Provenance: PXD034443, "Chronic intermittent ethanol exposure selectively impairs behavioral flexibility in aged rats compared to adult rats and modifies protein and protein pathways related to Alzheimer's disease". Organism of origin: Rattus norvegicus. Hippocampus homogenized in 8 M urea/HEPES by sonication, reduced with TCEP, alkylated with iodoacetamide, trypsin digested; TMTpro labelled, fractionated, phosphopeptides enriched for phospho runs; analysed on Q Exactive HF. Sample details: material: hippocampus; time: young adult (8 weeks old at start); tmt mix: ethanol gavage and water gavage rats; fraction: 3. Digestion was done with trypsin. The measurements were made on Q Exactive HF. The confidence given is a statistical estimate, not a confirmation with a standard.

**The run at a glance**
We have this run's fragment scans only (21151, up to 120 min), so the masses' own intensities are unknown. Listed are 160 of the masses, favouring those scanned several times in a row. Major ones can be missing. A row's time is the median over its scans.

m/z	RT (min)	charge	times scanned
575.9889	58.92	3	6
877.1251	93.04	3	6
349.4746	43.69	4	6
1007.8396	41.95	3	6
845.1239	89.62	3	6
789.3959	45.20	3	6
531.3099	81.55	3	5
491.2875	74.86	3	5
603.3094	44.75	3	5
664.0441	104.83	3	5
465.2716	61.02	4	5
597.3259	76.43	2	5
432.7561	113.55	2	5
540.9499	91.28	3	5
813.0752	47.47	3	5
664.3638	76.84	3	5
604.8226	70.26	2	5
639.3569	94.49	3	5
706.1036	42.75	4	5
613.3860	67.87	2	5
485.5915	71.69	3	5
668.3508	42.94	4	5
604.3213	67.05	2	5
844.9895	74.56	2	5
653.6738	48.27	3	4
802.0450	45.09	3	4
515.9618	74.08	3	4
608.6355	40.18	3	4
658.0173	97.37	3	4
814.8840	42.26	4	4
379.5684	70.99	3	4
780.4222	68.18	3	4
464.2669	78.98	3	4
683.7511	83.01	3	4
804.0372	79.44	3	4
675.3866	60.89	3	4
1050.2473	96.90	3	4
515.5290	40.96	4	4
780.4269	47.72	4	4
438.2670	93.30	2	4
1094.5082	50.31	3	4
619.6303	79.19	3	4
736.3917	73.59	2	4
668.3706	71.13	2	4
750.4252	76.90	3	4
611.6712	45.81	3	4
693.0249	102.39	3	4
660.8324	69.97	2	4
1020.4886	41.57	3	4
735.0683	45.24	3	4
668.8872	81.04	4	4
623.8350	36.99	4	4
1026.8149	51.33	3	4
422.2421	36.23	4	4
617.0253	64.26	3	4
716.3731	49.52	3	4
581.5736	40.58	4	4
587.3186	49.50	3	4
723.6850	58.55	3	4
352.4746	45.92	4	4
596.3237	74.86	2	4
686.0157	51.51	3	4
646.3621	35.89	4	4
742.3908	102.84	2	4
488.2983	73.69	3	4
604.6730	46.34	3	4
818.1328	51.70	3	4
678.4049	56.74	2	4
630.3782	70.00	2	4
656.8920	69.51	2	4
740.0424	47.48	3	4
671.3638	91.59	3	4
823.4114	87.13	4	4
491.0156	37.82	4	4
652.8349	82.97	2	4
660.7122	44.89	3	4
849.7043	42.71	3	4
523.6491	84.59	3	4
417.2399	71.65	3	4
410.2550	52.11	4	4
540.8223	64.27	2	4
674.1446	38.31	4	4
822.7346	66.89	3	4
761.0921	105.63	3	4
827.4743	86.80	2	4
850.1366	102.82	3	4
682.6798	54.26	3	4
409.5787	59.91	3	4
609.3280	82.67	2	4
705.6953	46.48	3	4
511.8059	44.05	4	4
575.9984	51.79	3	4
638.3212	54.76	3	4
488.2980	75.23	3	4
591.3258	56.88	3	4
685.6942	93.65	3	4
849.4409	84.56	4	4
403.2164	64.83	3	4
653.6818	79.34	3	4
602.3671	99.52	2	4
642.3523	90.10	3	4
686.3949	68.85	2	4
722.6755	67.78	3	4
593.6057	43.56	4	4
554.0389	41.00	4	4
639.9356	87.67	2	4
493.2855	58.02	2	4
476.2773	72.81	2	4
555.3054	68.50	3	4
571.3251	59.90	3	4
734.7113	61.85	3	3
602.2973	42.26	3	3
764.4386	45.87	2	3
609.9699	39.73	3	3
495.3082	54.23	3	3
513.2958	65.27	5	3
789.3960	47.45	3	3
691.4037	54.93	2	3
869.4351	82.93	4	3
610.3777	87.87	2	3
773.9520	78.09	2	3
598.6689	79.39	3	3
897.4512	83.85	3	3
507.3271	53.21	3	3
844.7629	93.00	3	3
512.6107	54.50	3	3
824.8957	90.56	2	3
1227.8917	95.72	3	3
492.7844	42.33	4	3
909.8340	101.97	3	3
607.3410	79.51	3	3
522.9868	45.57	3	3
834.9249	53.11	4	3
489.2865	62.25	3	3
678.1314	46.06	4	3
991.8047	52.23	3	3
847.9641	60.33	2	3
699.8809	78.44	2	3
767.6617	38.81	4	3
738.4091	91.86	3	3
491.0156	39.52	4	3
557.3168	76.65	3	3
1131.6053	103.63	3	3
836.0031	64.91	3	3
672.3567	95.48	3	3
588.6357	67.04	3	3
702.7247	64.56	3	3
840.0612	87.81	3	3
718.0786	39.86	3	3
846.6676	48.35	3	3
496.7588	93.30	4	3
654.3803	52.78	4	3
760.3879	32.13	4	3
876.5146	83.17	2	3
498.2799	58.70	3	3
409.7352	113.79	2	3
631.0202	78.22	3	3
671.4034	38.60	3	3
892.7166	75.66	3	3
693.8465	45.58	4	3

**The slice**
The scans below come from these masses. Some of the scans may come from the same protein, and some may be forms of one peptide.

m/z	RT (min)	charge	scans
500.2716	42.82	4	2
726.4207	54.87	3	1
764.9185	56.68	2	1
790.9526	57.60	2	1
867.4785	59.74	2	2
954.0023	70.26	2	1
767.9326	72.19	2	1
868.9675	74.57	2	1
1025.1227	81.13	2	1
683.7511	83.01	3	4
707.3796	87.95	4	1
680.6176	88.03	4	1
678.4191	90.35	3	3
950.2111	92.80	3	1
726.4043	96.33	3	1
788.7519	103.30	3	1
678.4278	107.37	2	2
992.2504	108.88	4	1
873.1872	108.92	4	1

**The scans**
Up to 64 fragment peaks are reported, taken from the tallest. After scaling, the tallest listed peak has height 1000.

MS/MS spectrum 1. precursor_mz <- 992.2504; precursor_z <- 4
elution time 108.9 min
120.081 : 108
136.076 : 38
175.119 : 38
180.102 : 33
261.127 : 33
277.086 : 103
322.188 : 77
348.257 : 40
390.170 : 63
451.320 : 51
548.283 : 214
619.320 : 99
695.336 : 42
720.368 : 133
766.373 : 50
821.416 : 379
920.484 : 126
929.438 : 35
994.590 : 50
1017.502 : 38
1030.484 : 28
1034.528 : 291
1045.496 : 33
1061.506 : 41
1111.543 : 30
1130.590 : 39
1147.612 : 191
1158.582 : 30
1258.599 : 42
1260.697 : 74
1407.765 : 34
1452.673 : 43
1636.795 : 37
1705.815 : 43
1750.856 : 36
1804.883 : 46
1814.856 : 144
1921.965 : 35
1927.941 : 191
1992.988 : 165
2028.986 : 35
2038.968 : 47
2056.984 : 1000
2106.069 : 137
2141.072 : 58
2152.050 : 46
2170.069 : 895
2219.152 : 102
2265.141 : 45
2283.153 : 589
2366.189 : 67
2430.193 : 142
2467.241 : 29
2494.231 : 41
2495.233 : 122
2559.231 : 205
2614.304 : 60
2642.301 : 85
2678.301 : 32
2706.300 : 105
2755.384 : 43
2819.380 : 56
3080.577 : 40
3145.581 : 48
Explained peaks: y1 = 175.119 | y2 = 322.188 | y4 = 548.283 | y5 = 619.320 | y6 = 720.368 | y7 = 821.416 | y8 = 920.484 | y9 = 1034.528 | y10 = 1147.612 | y11 = 1260.697 | y12 = 1407.765 | b3 = 695.336 | b4 = 766.373 | b5 = 929.438 | b6 = 1030.484 | b8 = 1258.599 | b13 = 1814.856 | b14 = 1927.941 | b15 = 2056.984 | b16 = 2170.069 | b17 = 2283.153 | b18 = 2430.193 | b19 = 2559.231 | b20 = 2706.300 | b21 = 2819.380 | b24 = 3145.581 | y9-NH3 = 1017.502 | y10-NH3 = 1130.590 | b7-H2O = 1111.543 | b13-CH4SO = 1750.856 | b15-CH4SO = 1992.988 | b15-H2O = 2038.968 | b16-CH4SO = 2106.069 | b16-H2O = 2152.050 | b17-CH4SO = 2219.152 | b17-H2O = 2265.141 | b18-CH4SO = 2366.189 | b19-CH4SO = 2495.233 | b20-CH4SO = 2642.301 | b21-CH4SO = 2755.384 | a15 = 2028.986 | a20 = 2678.301 | internal LM(ox) = 261.127 | internal M(ox)E = 277.086 | internal LM(ox)E = 390.170 | F immonium = 120.081 | Y immonium = 136.076
Proposed sequence: (tmtpro)-ENM(ox)AYTVEGIRDDIEILM(ox)EFLLNVTTAPEFR
Est. probability: 99%
Protein: Cytochrome b-c1 complex subunit 2, mitochondrial (Uqcrc2, P32551)

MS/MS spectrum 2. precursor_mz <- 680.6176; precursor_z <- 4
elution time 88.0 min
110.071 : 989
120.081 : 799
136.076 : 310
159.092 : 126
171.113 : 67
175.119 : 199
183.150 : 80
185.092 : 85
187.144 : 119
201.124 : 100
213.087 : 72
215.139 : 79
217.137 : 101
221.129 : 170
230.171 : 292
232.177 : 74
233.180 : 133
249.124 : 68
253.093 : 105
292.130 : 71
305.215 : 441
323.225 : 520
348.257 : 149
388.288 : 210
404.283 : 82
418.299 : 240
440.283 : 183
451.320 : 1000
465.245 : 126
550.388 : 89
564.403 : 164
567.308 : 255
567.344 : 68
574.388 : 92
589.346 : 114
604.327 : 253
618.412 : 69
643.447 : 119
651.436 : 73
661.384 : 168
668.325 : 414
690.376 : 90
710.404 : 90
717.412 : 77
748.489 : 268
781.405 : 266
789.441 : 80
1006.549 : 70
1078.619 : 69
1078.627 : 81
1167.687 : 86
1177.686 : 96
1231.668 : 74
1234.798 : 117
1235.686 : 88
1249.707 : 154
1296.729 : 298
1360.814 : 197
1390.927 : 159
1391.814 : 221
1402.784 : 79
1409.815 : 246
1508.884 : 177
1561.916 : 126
Explained peaks: y1 = 175.119 | y6 = 1078.619 | y7 = 1177.686 | y7(2+) = 589.346 | y9 = 1391.814 | y11 = 1561.916 | b3 = 668.325 | b4 = 781.405 | b3-CH4SO = 604.327 | b4-CH4SO = 717.412 | tag ion = 305.215
Proposed sequence: (tmtpro)-M(ox)TDIM(ox)TEGITIVEDINK(tmtpro)R
Est. probability: 90%
Protein: Syntaxin-binding protein 1 (Stxbp1, P61765)

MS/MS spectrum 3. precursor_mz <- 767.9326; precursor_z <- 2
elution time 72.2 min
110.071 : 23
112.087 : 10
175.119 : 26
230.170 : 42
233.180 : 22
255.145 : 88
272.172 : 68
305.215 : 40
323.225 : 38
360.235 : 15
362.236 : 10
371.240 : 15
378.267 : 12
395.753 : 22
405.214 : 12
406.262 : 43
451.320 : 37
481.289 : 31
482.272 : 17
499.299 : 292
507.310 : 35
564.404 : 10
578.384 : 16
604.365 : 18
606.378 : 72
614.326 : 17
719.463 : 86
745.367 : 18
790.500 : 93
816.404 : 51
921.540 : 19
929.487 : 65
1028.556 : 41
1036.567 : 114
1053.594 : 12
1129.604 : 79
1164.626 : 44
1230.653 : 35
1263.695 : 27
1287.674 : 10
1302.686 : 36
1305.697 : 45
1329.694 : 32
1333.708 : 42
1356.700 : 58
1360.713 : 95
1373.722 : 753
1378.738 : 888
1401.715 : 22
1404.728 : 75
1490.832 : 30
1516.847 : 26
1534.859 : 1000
Explained peaks: y1 = 175.119 | y2 = 272.172 | y3 = 371.240 | y4 = 499.299 | y5 = 614.326 | y6 = 745.367 | y7 = 816.404 | y8 = 929.487 | y9 = 1028.556 | y10 = 1129.604 | b1 = 406.262 | b2 = 507.310 | b3 = 606.378 | b4 = 719.463 | b5 = 790.500 | b6 = 921.540 | b7 = 1036.567 | b8 = 1164.626 | b9 = 1263.695 | y2-NH3 = 255.145 | y4-H2O = 481.289 | y4-NH3 = 482.272 | a1 = 378.267 | a3 = 578.384 | prec = 1534.859 | R-NH3 immonium = 112.087 | tag ion = 305.215
Proposed sequence: (tmtpro)-TTVLAMDQVPR
Est. probability: 99%
Protein: proton-translocating NAD(P)(+) transhydrogenase (Nnt, A0A8I6A0P0)

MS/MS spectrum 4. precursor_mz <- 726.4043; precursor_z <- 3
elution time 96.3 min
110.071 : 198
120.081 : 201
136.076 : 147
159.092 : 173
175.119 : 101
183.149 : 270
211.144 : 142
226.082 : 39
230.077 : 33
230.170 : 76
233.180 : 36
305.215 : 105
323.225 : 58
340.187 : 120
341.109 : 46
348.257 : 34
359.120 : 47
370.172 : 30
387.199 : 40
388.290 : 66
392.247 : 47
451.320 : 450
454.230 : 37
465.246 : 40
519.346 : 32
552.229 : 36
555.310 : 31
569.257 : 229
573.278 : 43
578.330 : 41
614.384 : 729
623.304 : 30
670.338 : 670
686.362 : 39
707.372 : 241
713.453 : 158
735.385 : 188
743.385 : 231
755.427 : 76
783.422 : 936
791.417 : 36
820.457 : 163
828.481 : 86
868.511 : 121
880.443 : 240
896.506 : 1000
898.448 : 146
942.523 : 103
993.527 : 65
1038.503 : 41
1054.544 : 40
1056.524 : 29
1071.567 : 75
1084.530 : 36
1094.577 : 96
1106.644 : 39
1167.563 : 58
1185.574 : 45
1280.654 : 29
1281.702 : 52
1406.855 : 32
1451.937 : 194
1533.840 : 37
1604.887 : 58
Explained peaks: y1 = 451.320 | y2 = 614.384 | y3 = 713.453 | y4 = 828.481 | y5 = 942.523 | y6 = 1071.567 | y8 = 1281.702 | b1 = 392.247 | b2 = 555.310 | b3 = 670.338 | b4 = 783.422 | b5 = 896.506 | b7 = 1106.644 | y6-NH3 = 1054.544 | y11-H2O = 1604.887 | a4 = 755.427 | a5 = 868.511 | internal LP-CO = 183.149 | internal LP = 211.144 | internal ND = 230.077 | internal PIE = 340.187 | internal END-H2O = 341.109 | internal END = 359.120 | internal PIEN = 454.230 | internal PIEND = 569.257 | Y immonium = 136.076 | tag ion = 305.215
Proposed sequence: (tmtpro)-SYDLLPIENDVYK(tmtpro)
Est. probability: 99%
Protein: Syntaxin-binding protein 1 (Stxbp1, P61765)

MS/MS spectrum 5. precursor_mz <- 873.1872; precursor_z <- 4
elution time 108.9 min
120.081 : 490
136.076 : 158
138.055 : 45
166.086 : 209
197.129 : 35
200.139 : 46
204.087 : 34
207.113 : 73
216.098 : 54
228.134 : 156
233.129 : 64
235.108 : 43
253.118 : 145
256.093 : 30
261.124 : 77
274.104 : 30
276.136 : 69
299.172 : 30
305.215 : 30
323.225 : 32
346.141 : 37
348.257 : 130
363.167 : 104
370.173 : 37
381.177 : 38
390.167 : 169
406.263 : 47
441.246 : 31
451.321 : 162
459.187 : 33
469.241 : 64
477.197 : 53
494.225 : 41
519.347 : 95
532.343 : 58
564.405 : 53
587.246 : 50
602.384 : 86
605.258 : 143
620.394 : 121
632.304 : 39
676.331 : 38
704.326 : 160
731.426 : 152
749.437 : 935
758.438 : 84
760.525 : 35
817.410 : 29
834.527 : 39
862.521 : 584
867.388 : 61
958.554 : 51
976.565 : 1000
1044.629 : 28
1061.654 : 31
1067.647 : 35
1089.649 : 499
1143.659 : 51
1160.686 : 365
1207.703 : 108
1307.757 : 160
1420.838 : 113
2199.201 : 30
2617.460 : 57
Explained peaks: y1 = 166.086 | y2 = 253.118 | y3 = 381.177 | b1 = 406.263 | b2 = 519.347 | b3 = 620.394 | b4 = 749.437 | b5 = 862.521 | b6 = 976.565 | b7 = 1089.649 | b8 = 1160.686 | b9 = 1307.757 | b10 = 1420.838 | y2-H2O = 235.108 | y3-H2O = 363.167 | b3-H2O = 602.384 | b4-H2O = 731.426 | b6-H2O = 958.554 | b8-NH3 = 1143.659 | a5 = 834.527 | a7 = 1061.654 | internal IN-CO = 200.139 | internal SQ = 216.098 | internal IN = 228.134 | internal PY-CO = 233.129 | internal DSA-H2O = 256.093 | internal PY = 261.124 | internal DSA = 274.104 | internal FQ = 276.136 | internal NIA = 299.172 | internal PYE = 390.167 | internal PYES = 477.197 | internal PYESQ = 605.258 | internal PYESQV = 704.326 | F immonium = 120.081 | Y immonium = 136.076 | tag ion = 305.215
Proposed sequence: (tmtpro)-TLTEINIAFLPYESQVYSLDSADSFQSF
Est. probability: 90%
Protein: Syntaxin-binding protein 1 (Stxbp1, P61765)

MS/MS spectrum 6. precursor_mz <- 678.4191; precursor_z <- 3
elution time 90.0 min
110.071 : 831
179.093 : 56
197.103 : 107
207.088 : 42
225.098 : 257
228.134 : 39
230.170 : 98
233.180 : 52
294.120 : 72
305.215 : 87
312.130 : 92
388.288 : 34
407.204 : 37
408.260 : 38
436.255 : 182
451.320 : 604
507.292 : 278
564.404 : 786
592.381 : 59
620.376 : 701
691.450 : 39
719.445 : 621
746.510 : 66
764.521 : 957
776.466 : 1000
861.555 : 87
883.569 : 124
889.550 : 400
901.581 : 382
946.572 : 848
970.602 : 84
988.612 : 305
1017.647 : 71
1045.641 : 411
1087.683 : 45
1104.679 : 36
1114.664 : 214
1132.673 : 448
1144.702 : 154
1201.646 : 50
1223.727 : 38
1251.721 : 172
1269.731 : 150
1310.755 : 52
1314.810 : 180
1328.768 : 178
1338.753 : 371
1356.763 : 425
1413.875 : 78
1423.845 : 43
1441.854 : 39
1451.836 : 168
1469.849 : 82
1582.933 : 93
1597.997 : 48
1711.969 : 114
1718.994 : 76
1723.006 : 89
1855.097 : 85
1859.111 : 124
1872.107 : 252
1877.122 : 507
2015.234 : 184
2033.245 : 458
Explained peaks: y1 = 451.320 | y2 = 564.404 | y4 = 764.521 | y5 = 901.581 | y6 = 988.612 | y7 = 1087.683 | y8 = 1144.702 | y10 = 1314.810 | y11 = 1413.875 | y13 = 1597.997 | b1 = 436.255 | b2 = 507.292 | b3 = 620.376 | b4 = 719.445 | b5 = 776.466 | b6 = 889.550 | b7 = 946.572 | b8 = 1045.641 | b9 = 1132.673 | b10 = 1269.731 | b11 = 1356.763 | b12 = 1469.849 | b13 = 1582.933 | y4-H2O = 746.510 | y5-H2O = 883.569 | y6-H2O = 970.602 | b9-H2O = 1114.664 | b10-H2O = 1251.721 | b11-H2O = 1338.753 | b12-H2O = 1451.836 | a1 = 408.260 | a3 = 592.381 | a4 = 691.450 | a6 = 861.555 | a8 = 1017.647 | a9 = 1104.679 | a11 = 1328.768 | a12 = 1441.854 | prec = 2033.245 | internal SH-CO = 197.103 | internal SH-H2O = 207.088 | internal SH = 225.098 | internal GLG = 228.134 | internal SHS-H2O = 294.120 | internal SHS = 312.130 | H immonium = 110.071 | tag ion = 305.215
Proposed sequence: (tmtpro)-MALVGLGVSHSILK(tmtpro)
Est. probability: 99%
Protein: Cytochrome b-c1 complex subunit 2, mitochondrial (Uqcrc2, P32551)

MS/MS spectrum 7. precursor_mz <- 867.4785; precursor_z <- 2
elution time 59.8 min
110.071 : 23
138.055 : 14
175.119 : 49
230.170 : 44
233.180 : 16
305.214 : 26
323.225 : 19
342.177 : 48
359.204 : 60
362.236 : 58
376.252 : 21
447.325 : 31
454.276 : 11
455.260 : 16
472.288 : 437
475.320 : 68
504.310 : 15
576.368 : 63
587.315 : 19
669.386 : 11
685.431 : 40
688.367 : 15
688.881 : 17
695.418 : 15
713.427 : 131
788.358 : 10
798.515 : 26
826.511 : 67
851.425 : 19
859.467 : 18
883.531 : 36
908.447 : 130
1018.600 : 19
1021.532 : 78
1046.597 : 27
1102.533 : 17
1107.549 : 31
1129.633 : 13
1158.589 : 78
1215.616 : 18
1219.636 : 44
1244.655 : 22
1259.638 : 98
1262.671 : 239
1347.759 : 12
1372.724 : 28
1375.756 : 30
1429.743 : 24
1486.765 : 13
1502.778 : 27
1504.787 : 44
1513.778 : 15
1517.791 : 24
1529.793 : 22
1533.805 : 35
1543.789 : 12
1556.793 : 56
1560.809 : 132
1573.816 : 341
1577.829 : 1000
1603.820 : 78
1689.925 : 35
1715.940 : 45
Explained peaks: y1 = 175.119 | y3 = 359.204 | y4 = 472.288 | y5 = 587.315 | y6 = 688.367 | y7 = 851.425 | y8 = 908.447 | y9 = 1021.532 | y10 = 1158.589 | y11 = 1259.638 | y12 = 1372.724 | b1 = 362.236 | b2 = 475.320 | b3 = 576.368 | b4 = 713.427 | b5 = 826.511 | b6 = 883.531 | b7 = 1046.597 | b9 = 1262.671 | b10 = 1375.756 | y3-NH3 = 342.177 | y4-H2O = 454.276 | y4-NH3 = 455.260 | b4-H2O = 695.418 | b8-H2O = 1129.633 | b9-H2O = 1244.655 | a2 = 447.325 | a4 = 685.431 | a5 = 798.515 | a7 = 1018.600 | a10 = 1347.759 | H immonium = 110.071 | tag ion = 305.214
Proposed sequence: (tmtpro)-GITHIGYTDLPSR
Est. probability: 99%
Protein: proton-translocating NAD(P)(+) transhydrogenase (Nnt, A0A8I6A0P0)

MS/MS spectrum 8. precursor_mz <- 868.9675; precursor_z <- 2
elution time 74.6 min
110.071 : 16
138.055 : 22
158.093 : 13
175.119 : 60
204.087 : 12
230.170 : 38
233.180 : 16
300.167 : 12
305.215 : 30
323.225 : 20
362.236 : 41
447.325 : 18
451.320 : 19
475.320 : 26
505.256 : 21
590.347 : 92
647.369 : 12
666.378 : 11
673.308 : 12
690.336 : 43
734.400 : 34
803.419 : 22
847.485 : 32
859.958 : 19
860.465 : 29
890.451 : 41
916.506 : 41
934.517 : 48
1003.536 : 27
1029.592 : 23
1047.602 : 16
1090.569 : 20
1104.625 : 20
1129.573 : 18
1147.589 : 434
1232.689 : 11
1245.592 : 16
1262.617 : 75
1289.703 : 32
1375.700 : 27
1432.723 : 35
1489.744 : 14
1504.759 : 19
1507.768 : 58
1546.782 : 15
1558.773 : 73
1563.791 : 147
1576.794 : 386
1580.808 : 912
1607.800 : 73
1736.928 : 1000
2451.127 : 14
Explained peaks: y1 = 175.119 | y5 = 505.256 | y7 = 690.336 | y8 = 803.419 | y9 = 890.451 | y10 = 1003.536 | y11 = 1090.569 | y12 = 1147.589 | y13 = 1262.617 | y14 = 1375.700 | b1 = 362.236 | b2 = 475.320 | b3 = 590.347 | b4 = 647.369 | b5 = 734.400 | b6 = 847.485 | b7 = 934.517 | b8 = 1047.602 | b9 = 1104.625 | b10 = 1232.689 | b11 = 1289.703 | y1-NH3 = 158.093 | y3-NH3 = 300.167 | y7-NH3 = 673.308 | y12-H2O = 1129.573 | y13-NH3 = 1245.592 | b7-H2O = 916.506 | b8-H2O = 1029.592 | a2 = 447.325 | prec-H2O(2+) = 859.958 | prec = 1736.928 | tag ion = 305.215 | prec-H2O(2+) M+1 = 860.465
Proposed sequence: (tmtpro)-GIDGSLSIGQGMAAR
Est. probability: 99%
Protein: Cyclin-dependent kinase-like 5 (Cdkl5, A0ABK0LP10)

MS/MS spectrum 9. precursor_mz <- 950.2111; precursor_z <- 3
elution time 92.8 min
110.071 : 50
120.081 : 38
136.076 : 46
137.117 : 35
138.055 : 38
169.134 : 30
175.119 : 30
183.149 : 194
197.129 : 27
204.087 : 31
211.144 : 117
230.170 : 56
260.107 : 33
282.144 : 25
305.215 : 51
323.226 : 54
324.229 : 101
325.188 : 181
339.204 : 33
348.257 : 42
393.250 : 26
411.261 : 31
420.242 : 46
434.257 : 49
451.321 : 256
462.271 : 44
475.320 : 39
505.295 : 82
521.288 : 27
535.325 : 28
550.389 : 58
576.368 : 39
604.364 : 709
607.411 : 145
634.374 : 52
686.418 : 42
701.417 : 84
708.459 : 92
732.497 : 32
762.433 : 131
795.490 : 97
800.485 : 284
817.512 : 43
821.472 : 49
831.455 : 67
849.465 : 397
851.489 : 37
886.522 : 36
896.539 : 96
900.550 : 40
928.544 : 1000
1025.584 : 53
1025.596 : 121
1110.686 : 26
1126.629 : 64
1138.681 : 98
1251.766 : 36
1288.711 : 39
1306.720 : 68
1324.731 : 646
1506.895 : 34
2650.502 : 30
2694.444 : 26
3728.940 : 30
Explained peaks: y1 = 451.321 | y2 = 550.389 | y3 = 607.411 | y4 = 708.459 | y5 = 795.490 | y6 = 896.539 | y7 = 1025.584 | y8 = 1126.629 | y10 = 1324.731 | b1 = 434.257 | b2 = 505.295 | b3 = 604.364 | b4 = 701.417 | b5 = 800.485 | b6 = 928.544 | b7 = 1025.596 | b8 = 1138.681 | b9 = 1251.766 | y10-H2O = 1306.720 | b12-H2O = 1506.895 | a3 = 576.368 | a6 = 900.550 | a8 = 1110.686 | internal VP-CO = 169.134 | internal PI-CO = 183.149 | internal VP = 197.129 | internal PI = 211.144 | internal PIL = 324.229 | internal PVQ = 325.188 | internal QPI = 339.204 | internal PILS = 411.261 | internal PVQPI = 535.325 | tag ion = 305.215
Proposed sequence: (tmtpro)-EAVPVQPILSSVPTTETSTGVK(tmtpro)
Est. probability: 99%
Protein: Nuclear receptor binding SET domain protein 3 (Nsd3, A0A0G2K001)

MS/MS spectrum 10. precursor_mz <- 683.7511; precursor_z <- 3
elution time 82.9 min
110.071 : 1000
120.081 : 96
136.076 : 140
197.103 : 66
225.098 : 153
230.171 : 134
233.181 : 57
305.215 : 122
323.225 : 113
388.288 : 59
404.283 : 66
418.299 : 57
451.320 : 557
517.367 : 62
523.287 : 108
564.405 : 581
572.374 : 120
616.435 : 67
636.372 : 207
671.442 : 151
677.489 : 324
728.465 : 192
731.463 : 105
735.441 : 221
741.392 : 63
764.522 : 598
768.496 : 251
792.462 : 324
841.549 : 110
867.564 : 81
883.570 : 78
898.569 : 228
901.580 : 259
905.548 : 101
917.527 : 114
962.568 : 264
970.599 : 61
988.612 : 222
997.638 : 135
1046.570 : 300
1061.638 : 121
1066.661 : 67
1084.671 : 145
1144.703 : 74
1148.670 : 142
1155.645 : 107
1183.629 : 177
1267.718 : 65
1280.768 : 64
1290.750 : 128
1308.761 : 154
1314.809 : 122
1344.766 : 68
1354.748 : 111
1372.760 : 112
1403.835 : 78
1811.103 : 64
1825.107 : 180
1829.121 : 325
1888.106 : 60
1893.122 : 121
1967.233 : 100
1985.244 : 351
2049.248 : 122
Against scan 6, this peptide measures about 16.00 Da heavier. Shared peaks include that scan's y1, y2, y4, y5, y6, y8 and y10. Shifted by that mass: scan 6's b2 to 523.287, b3 to 636.372, b4 to 735.441, b5 to 792.462, b6 to 905.548.
Explained peaks: y1 = 451.320 | y2 = 564.405 | y3 = 677.489 | y4 = 764.522 | y5 = 901.580 | y6 = 988.612 | y8 = 1144.703 | y10 = 1314.809 | b2 = 523.287 | b3 = 636.372 | b4 = 735.441 | b5 = 792.462 | b6 = 905.548 | b7 = 962.568 | b8 = 1061.638 | b9 = 1148.670 | b11 = 1372.760 | y5-H2O = 883.570 | y6-H2O = 970.599 | b3-CH4SO = 572.374 | b4-CH4SO = 671.442 | b5-CH4SO = 728.465 | b6-CH4SO = 841.549 | b7-CH4SO = 898.569 | b8-CH4SO = 997.638 | b9-CH4SO = 1084.671 | b10-H2O = 1267.718 | b11-CH4SO = 1308.761 | b11-H2O = 1354.748 | a11 = 1344.766 | prec = 2049.248 | internal SH-CO = 197.103 | internal SH = 225.098 | H immonium = 110.071 | tag ion = 305.215
Proposed sequence: (tmtpro)-M(ox)ALVGLGVSHSILK(tmtpro)
Est. probability: 99%
Protein: Cytochrome b-c1 complex subunit 2, mitochondrial (Uqcrc2, P32551)
Further peaks fit a co-eluting peptide: (tmtpro)-VLVDGEEHVGFLK(tmtpro) (3+, m/z 684.07): b2 = 517.367 | b3 = 616.435 | b4 = 731.463 | y4 = 768.496 | y5 = 867.564 | b6 = 917.527 | b7 = 1046.570 | b8 = 1183.629

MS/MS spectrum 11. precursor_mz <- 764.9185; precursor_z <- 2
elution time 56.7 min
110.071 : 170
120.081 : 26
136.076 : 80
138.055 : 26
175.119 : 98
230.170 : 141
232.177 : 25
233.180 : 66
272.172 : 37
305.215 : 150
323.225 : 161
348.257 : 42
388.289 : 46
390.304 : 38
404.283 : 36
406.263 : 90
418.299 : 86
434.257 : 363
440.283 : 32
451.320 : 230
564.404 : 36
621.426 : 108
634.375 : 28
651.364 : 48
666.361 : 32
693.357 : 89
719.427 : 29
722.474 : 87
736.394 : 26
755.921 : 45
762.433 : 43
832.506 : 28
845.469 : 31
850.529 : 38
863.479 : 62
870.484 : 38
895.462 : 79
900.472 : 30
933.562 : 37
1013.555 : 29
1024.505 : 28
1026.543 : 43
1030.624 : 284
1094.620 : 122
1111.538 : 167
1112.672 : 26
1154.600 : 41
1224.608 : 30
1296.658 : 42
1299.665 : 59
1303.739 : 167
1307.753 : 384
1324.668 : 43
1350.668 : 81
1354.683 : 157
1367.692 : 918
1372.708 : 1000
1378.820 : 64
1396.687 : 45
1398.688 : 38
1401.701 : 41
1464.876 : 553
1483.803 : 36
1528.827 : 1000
Explained peaks: y1 = 175.119 | y5 = 666.361 | y7 = 895.462 | y8 = 1024.505 | y9 = 1111.538 | b1 = 418.299 | b3 = 634.375 | b4 = 762.433 | b5 = 863.479 | b6 = 1026.543 | b7 = 1154.600 | b5-H2O = 845.469 | a1 = 390.304 | prec = 1528.827 | Y immonium = 136.076 | tag ion = 305.215
Proposed sequence: (tmtpro)-ISEQTYQLSR
Est. probability: 90%
Protein: Syntaxin-binding protein 1 (Stxbp1, P61765)

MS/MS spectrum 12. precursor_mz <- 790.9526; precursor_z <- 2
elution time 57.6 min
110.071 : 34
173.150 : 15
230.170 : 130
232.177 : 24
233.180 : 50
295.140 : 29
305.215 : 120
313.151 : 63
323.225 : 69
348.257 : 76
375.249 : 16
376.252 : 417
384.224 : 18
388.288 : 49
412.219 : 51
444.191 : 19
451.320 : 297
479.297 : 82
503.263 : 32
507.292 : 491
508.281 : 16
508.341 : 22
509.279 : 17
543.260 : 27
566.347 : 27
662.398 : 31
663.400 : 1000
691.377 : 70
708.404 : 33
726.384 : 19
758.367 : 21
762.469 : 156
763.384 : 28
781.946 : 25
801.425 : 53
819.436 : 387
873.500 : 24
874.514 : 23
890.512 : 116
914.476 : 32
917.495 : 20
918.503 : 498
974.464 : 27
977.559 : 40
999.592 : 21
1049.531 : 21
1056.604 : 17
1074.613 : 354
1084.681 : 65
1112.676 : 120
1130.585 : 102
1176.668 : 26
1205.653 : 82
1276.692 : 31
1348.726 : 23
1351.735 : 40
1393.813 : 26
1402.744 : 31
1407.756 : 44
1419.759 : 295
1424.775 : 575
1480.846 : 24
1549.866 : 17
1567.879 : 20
Explained peaks: y1 = 451.320 | y2 = 566.347 | y3 = 663.400 | y4 = 762.469 | y6 = 977.559 | y7 = 1074.613 | y8 = 1205.653 | b1 = 376.252 | b2 = 507.292 | b4 = 691.377 | b5 = 819.436 | b6 = 918.503 | b8 = 1130.585 | y5-NH3 = 873.500 | y7-H2O = 1056.604 | b5-H2O = 801.425 | a1 = 348.257 | a2 = 479.297 | a6 = 890.512 | prec-H2O(2+) = 781.946 | internal PSQ-H2O = 295.140 | internal PSQ = 313.151 | internal PSQV = 412.219 | internal MPSQ = 444.191 | tag ion = 305.215
Proposed sequence: (tmtpro)-AMPSQVPDK(tmtpro)
Est. probability: 99%
Protein: RCG46046 (Astn1, A6ID38)

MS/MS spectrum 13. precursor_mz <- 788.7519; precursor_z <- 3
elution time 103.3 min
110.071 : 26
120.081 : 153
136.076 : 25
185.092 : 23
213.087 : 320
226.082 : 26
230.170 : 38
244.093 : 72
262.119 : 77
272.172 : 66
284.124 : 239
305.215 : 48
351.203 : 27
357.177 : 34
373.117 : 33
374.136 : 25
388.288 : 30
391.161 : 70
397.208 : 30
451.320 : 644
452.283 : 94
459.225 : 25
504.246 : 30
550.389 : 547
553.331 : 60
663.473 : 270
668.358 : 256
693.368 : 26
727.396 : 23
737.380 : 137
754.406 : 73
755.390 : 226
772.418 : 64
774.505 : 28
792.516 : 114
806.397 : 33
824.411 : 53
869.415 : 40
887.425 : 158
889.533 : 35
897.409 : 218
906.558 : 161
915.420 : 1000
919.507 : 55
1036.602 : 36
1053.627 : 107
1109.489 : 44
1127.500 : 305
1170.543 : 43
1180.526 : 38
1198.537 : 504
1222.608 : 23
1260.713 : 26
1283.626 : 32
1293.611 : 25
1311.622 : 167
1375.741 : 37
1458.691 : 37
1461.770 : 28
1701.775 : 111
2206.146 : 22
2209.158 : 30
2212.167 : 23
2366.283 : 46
Explained peaks: y1 = 451.320 | y2 = 550.389 | y3 = 663.473 | y4 = 792.516 | y5 = 906.558 | y6 = 1053.627 | b1 = 452.283 | b2 = 553.331 | b3 = 668.358 | b4 = 755.390 | b5 = 915.420 | b7 = 1127.500 | b8 = 1198.537 | b9 = 1311.622 | b10 = 1458.691 | b12 = 1701.775 | y4-H2O = 774.505 | y5-NH3 = 889.533 | y6-NH3 = 1036.602 | b4-H2O = 737.380 | b5-H2O = 897.409 | b7-H2O = 1109.489 | b8-H2O = 1180.526 | b9-H2O = 1293.611 | a4 = 727.396 | a5 = 887.425 | a8 = 1170.543 | a9 = 1283.626 | internal PD-CO = 185.092 | internal PD = 213.087 | internal NE-H2O = 226.082 | internal NE = 244.093 | internal FN = 262.119 | internal PDA = 284.124 | internal NEL = 357.177 | internal C(cam)PD = 373.117 | internal FNE = 391.161 | internal PDAL = 397.208 | internal LFNE = 504.246 | F immonium = 120.081 | tag ion = 305.215
Proposed sequence: (tmtpro)-FTDSC(cam)PDALFNELVK(tmtpro)
Est. probability: 99%
Protein: Syntaxin-binding protein 1 (Stxbp1, P61765)

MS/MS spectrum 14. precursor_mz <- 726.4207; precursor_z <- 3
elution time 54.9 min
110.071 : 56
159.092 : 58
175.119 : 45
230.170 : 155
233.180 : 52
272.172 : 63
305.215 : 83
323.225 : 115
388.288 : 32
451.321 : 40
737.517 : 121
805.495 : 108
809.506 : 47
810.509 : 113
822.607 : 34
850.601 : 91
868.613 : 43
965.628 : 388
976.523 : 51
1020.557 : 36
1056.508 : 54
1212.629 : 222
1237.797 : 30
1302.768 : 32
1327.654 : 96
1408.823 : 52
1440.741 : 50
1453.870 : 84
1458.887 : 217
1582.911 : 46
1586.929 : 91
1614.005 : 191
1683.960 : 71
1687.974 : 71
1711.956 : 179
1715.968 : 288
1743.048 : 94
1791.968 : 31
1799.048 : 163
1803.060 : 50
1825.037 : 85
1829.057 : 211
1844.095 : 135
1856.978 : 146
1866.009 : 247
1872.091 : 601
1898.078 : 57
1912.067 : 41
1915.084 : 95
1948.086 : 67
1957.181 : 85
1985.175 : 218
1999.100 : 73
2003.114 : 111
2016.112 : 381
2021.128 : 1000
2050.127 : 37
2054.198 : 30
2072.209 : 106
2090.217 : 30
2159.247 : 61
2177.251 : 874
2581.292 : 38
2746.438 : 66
Explained peaks: y8 = 1212.629 | y9 = 1327.654 | y10 = 1440.741 | b1 = 737.517 | b2 = 850.601 | b3 = 965.628 | b6 = 1614.005 | b7 = 1743.048 | b8 = 1872.091 | b9 = 1985.175 | b10 = 2072.209 | b10-H2O = 2054.198 | a2 = 822.607 | a8 = 1844.095 | a9 = 1957.181 | prec = 2177.251 | tag ion = 305.215
Proposed sequence: (tmtpro)-K(tmtpro)LN(deam)K(tmtpro)TDEEISS
Est. probability: 99%
Protein: Syntaxin-binding protein 1 (Stxbp1, P61765)

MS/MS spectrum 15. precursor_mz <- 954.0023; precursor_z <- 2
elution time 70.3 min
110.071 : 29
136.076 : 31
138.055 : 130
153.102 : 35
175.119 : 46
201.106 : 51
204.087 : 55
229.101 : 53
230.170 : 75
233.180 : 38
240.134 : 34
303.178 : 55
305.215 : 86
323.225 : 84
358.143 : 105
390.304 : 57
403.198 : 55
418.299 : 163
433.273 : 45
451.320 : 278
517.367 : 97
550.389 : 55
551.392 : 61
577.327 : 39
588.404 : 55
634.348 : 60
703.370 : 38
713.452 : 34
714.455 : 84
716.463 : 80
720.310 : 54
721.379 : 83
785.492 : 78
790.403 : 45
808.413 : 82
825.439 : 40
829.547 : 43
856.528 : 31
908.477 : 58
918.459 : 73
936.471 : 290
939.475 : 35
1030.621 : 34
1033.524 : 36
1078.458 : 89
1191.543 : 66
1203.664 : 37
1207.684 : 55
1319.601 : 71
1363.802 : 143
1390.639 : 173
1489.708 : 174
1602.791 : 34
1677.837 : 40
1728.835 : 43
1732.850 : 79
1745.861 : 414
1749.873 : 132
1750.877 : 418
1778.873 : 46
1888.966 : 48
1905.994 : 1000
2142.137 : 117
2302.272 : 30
Explained peaks: y1 = 175.119 | y2 = 303.178 | y5 = 720.310 | y8 = 1078.458 | y9 = 1191.543 | y10 = 1319.601 | y11 = 1390.639 | y12 = 1489.708 | b1 = 418.299 | b2 = 517.367 | b3 = 588.404 | b4 = 716.463 | b5 = 829.547 | a1 = 390.304 | tag ion = 305.215
Proposed sequence: (tmtpro)-LVAQLTQEC(cam)QEQR
Est. probability: 99%
Protein: 1-phosphatidylinositol 4,5-bisphosphate phosphodiesterase beta-3 (Plcb3, Q99JE6)

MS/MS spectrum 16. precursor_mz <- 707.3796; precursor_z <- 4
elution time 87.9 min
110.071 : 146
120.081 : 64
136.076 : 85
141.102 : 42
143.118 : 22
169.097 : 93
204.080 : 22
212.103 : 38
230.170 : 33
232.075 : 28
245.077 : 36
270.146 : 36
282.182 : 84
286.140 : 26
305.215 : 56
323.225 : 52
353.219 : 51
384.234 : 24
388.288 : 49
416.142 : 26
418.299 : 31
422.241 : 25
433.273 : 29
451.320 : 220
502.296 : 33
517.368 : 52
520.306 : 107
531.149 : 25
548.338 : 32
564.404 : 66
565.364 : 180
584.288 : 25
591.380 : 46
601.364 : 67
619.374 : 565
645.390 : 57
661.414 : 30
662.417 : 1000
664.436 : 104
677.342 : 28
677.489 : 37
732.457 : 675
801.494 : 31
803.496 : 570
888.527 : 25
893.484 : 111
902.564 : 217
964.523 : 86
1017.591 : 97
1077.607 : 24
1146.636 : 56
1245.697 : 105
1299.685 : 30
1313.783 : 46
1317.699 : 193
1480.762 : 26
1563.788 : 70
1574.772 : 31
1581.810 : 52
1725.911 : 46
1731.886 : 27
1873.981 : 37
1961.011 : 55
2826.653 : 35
Explained peaks: y1 = 451.320 | y2 = 565.364 | y3 = 662.417 | y5 = 893.484 | y6 = 964.523 | y7 = 1077.607 | y9 = 1245.697 | b2 = 433.273 | b3 = 520.306 | b4 = 619.374 | b5 = 732.457 | b6 = 803.496 | b7 = 902.564 | b8 = 1017.591 | b9 = 1146.636 | b11 = 1317.699 | b12 = 1480.762 | b13 = 1581.810 | y2-NH3 = 548.338 | y3-NH3 = 645.390 | b3-H2O = 502.296 | b4-H2O = 601.364 | b11-H2O = 1299.685 | b13-H2O = 1563.788 | b15-H2O = 1731.886 | a4 = 591.380 | internal PA-CO = 141.102 | internal PA = 169.097 | internal AC(cam)-CO = 204.080 | internal PN = 212.103 | internal AC(cam) = 232.075 | internal DE = 245.077 | internal TPA = 270.146 | internal PAL = 282.182 | internal AVD = 286.140 | internal PALA = 353.219 | internal DENG = 416.142 | internal PALAC(cam)A = 584.288 | Y immonium = 136.076 | tag ion = 305.215
Proposed sequence: (tmtpro)-GASVLAVDENGYTPALAC(cam)APNK(tmtpro)
Est. probability: 99%
Protein: Ankyrin repeat domain 28 (Ankrd28, A0A8I6APS9)

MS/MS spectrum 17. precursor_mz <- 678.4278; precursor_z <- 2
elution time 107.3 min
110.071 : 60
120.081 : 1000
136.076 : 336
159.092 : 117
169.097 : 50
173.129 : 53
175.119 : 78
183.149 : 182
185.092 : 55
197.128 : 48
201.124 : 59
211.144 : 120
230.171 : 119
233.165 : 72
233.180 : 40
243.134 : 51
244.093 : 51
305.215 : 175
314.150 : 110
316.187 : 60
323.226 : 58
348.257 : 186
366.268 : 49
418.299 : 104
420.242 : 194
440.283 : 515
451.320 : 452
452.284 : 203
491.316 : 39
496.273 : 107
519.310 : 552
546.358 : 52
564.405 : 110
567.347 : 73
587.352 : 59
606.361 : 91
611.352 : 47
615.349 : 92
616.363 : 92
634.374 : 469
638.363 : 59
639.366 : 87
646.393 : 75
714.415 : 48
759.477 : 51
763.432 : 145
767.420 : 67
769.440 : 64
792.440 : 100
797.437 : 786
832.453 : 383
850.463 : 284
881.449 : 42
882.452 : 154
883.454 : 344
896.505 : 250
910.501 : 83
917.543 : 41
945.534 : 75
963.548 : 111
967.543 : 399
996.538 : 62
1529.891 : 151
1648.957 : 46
Explained peaks: none
Proposed sequence: no peptide assigned

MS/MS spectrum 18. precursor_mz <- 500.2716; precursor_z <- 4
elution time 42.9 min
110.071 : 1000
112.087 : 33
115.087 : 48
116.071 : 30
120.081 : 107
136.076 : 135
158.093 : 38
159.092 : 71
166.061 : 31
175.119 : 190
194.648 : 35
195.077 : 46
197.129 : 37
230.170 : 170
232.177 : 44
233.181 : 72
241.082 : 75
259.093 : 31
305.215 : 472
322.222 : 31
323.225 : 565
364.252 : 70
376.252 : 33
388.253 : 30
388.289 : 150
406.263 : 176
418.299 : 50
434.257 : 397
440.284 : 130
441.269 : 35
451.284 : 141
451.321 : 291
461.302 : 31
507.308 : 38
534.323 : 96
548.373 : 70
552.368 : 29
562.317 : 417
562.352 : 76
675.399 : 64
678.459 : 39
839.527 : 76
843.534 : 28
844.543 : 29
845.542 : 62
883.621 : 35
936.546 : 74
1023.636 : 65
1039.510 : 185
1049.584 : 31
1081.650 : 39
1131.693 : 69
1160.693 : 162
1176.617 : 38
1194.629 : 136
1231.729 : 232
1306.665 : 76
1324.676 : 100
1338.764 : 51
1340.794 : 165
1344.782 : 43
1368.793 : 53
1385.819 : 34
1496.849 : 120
Explained peaks: y1 = 175.119 | y3 = 678.459 | y5 = 936.546 | y7 = 1194.629 | b1 = 434.257 | b2 = 562.317 | b3 = 675.399 | y1-NH3 = 158.093 | y7-H2O = 1176.617 | a1 = 406.263 | a2 = 534.323 | R-NH3 immonium = 112.087 | tag ion = 305.215
Proposed sequence: (tmtpro)-EQLEEEEEAK(tmtpro)R
Est. probability: 99%
Protein: a variant or close relative of Myosin-9 (Myh9, Q62812)

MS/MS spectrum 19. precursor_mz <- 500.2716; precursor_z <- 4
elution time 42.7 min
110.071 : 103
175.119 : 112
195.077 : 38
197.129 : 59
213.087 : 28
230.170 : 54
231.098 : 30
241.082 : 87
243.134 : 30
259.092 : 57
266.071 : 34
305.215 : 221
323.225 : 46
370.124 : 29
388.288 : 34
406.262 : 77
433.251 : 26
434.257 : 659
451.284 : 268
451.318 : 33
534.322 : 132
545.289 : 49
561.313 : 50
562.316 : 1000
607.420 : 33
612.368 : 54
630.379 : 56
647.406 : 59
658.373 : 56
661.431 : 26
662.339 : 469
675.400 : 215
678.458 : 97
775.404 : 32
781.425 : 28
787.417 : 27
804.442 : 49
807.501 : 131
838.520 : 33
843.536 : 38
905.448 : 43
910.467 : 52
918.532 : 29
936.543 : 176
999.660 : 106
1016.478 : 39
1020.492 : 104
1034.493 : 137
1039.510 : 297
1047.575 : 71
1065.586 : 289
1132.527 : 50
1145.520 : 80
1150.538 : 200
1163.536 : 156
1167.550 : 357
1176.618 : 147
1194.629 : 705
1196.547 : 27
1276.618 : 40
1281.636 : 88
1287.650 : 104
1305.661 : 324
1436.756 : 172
Same precursor as scan 18 and at about the same time. Recurring here: that scan's b1, b2, b3, y1, y3, y5 and y7.
Explained peaks: y1 = 175.119 | y2 = 607.420 | y3 = 678.458 | y4 = 807.501 | y5 = 936.543 | y6 = 1065.586 | y7 = 1194.629 | y8(2+) = 662.339 | y9 = 1436.756 | b1 = 434.257 | b2 = 562.316 | b3 = 675.400 | b4 = 804.442 | y3-NH3 = 661.431 | y5-H2O = 918.532 | y6-H2O = 1047.575 | y7-H2O = 1176.618 | y8-H2O = 1305.661 | b2-NH3 = 545.289 | b3-NH3 = 658.373 | b4-NH3 = 787.417 | a1 = 406.262 | a2 = 534.322 | a3 = 647.406 | internal EE-CO = 231.098 | internal EE-H2O = 241.082 | internal LE = 243.134 | internal EE = 259.092 | tag ion = 305.215
Proposed sequence: (tmtpro)-EQLEEEEEAK(tmtpro)R
Est. probability: 99%
Protein: a variant or close relative of Myosin-9 (Myh9, Q62812)

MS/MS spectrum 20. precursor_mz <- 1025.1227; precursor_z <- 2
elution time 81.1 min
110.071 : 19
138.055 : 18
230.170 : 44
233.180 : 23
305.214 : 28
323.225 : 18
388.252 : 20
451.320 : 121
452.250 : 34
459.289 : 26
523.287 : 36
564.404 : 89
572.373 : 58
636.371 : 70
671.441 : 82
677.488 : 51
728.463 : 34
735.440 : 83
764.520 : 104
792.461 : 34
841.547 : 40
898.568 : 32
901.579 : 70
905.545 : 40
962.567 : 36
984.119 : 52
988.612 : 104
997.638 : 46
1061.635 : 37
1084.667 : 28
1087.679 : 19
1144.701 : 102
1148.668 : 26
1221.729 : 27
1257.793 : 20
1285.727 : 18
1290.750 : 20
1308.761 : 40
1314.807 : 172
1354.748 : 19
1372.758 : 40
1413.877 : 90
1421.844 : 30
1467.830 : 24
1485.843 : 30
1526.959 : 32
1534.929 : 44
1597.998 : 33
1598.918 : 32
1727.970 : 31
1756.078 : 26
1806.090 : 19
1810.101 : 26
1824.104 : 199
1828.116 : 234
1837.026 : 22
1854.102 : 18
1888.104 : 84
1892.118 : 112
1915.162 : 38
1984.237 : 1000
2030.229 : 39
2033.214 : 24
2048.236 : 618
The same neutral mass as scan 10, in a different charge state, but 2 min earlier. Shared peaks include that scan's y1, y2, y3, y4, y5, y6, y8 and y10.
Explained peaks: y1 = 451.320 | y2 = 564.404 | y3 = 677.488 | y4 = 764.520 | y5 = 901.579 | y6 = 988.612 | y7 = 1087.679 | y8 = 1144.701 | y9 = 1257.793 | y10 = 1314.807 | y11 = 1413.877 | y12 = 1526.959 | y13 = 1597.998 | b1 = 452.250 | b2 = 523.287 | b3 = 636.371 | b4 = 735.440 | b5 = 792.461 | b6 = 905.545 | b7 = 962.567 | b8 = 1061.635 | b9 = 1148.668 | b10 = 1285.727 | b11 = 1372.758 | b12 = 1485.843 | b13 = 1598.918 | b2-CH4SO = 459.289 | b3-CH4SO = 572.373 | b4-CH4SO = 671.441 | b5-CH4SO = 728.463 | b6-CH4SO = 841.547 | b7-CH4SO = 898.568 | b8-CH4SO = 997.638 | b9-CH4SO = 1084.667 | b10-CH4SO = 1221.729 | b11-CH4SO = 1308.761 | b11-H2O = 1354.748 | b12-CH4SO = 1421.844 | b12-H2O = 1467.830 | b13-CH4SO = 1534.929 | H immonium = 110.071 | tag ion = 305.214
Proposed sequence: (tmtpro)-M(ox)ALVGLGVSHSILK(tmtpro)
Est. probability: 99%
Protein: Cytochrome b-c1 complex subunit 2, mitochondrial (Uqcrc2, P32551)

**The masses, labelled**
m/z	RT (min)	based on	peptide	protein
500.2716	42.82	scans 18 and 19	(tmtpro)-EQLEEEEEAK(tmtpro)R	a variant or close relative of Myh9
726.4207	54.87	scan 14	(tmtpro)-K(tmtpro)LN(deam)K(tmtpro)TDEEISS	Stxbp1
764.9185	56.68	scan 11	(tmtpro)-ISEQTYQLSR	Stxbp1
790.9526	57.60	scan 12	(tmtpro)-AMPSQVPDK(tmtpro)	Astn1
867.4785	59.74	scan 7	(tmtpro)-GITHIGYTDLPSR	Nnt
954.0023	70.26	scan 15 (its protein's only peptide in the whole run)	(tmtpro)-LVAQLTQEC(cam)QEQR	Plcb3 (rests on one peptide)
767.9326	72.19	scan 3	(tmtpro)-TTVLAMDQVPR	Nnt
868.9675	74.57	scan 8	(tmtpro)-GIDGSLSIGQGMAAR	Cdkl5
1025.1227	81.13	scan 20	(tmtpro)-M(ox)ALVGLGVSHSILK(tmtpro)	Uqcrc2
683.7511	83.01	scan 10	(tmtpro)-M(ox)ALVGLGVSHSILK(tmtpro)	Uqcrc2
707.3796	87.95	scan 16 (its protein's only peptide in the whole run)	(tmtpro)-GASVLAVDENGYTPALAC(cam)APNK(tmtpro)	Ankrd28 (rests on one peptide)
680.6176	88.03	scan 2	(tmtpro)-M(ox)TDIM(ox)TEGITIVEDINK(tmtpro)R	Stxbp1
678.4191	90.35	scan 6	(tmtpro)-MALVGLGVSHSILK(tmtpro)	Uqcrc2
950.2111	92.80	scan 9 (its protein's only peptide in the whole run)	(tmtpro)-EAVPVQPILSSVPTTETSTGVK(tmtpro)	Nsd3 (rests on one peptide)
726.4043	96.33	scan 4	(tmtpro)-SYDLLPIENDVYK(tmtpro)	Stxbp1
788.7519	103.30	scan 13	(tmtpro)-FTDSC(cam)PDALFNELVK(tmtpro)	Stxbp1
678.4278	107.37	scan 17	not assigned	-
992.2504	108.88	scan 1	(tmtpro)-ENM(ox)AYTVEGIRDDIEILM(ox)EFLLNVTTAPEFR	Uqcrc2
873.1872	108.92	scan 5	(tmtpro)-TLTEINIAFLPYESQVYSLDSADSFQSF	Stxbp1

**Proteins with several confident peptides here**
- Scans 1, 6, 10 and 20: 2 peptides of Cytochrome b-c1 complex subunit 2, mitochondrial (Uqcrc2, P32551). These scans cover residues 116-146 and 217-230 of its 452 residues.
- Scans 2, 4, 5, 11, 13 and 14: 6 peptides of Syntaxin-binding protein 1 (Stxbp1, P61765). These scans cover residues 47-64, 106-120, 129-156, 253-265, 468-477 and 584-594 of its 594 residues.
- Scans 3 and 7: 2 peptides of proton-translocating NAD(P)(+) transhydrogenase (Nnt, A0A8I6A0P0). These scans cover residues 227-237 and 422-434 of its 1141 residues.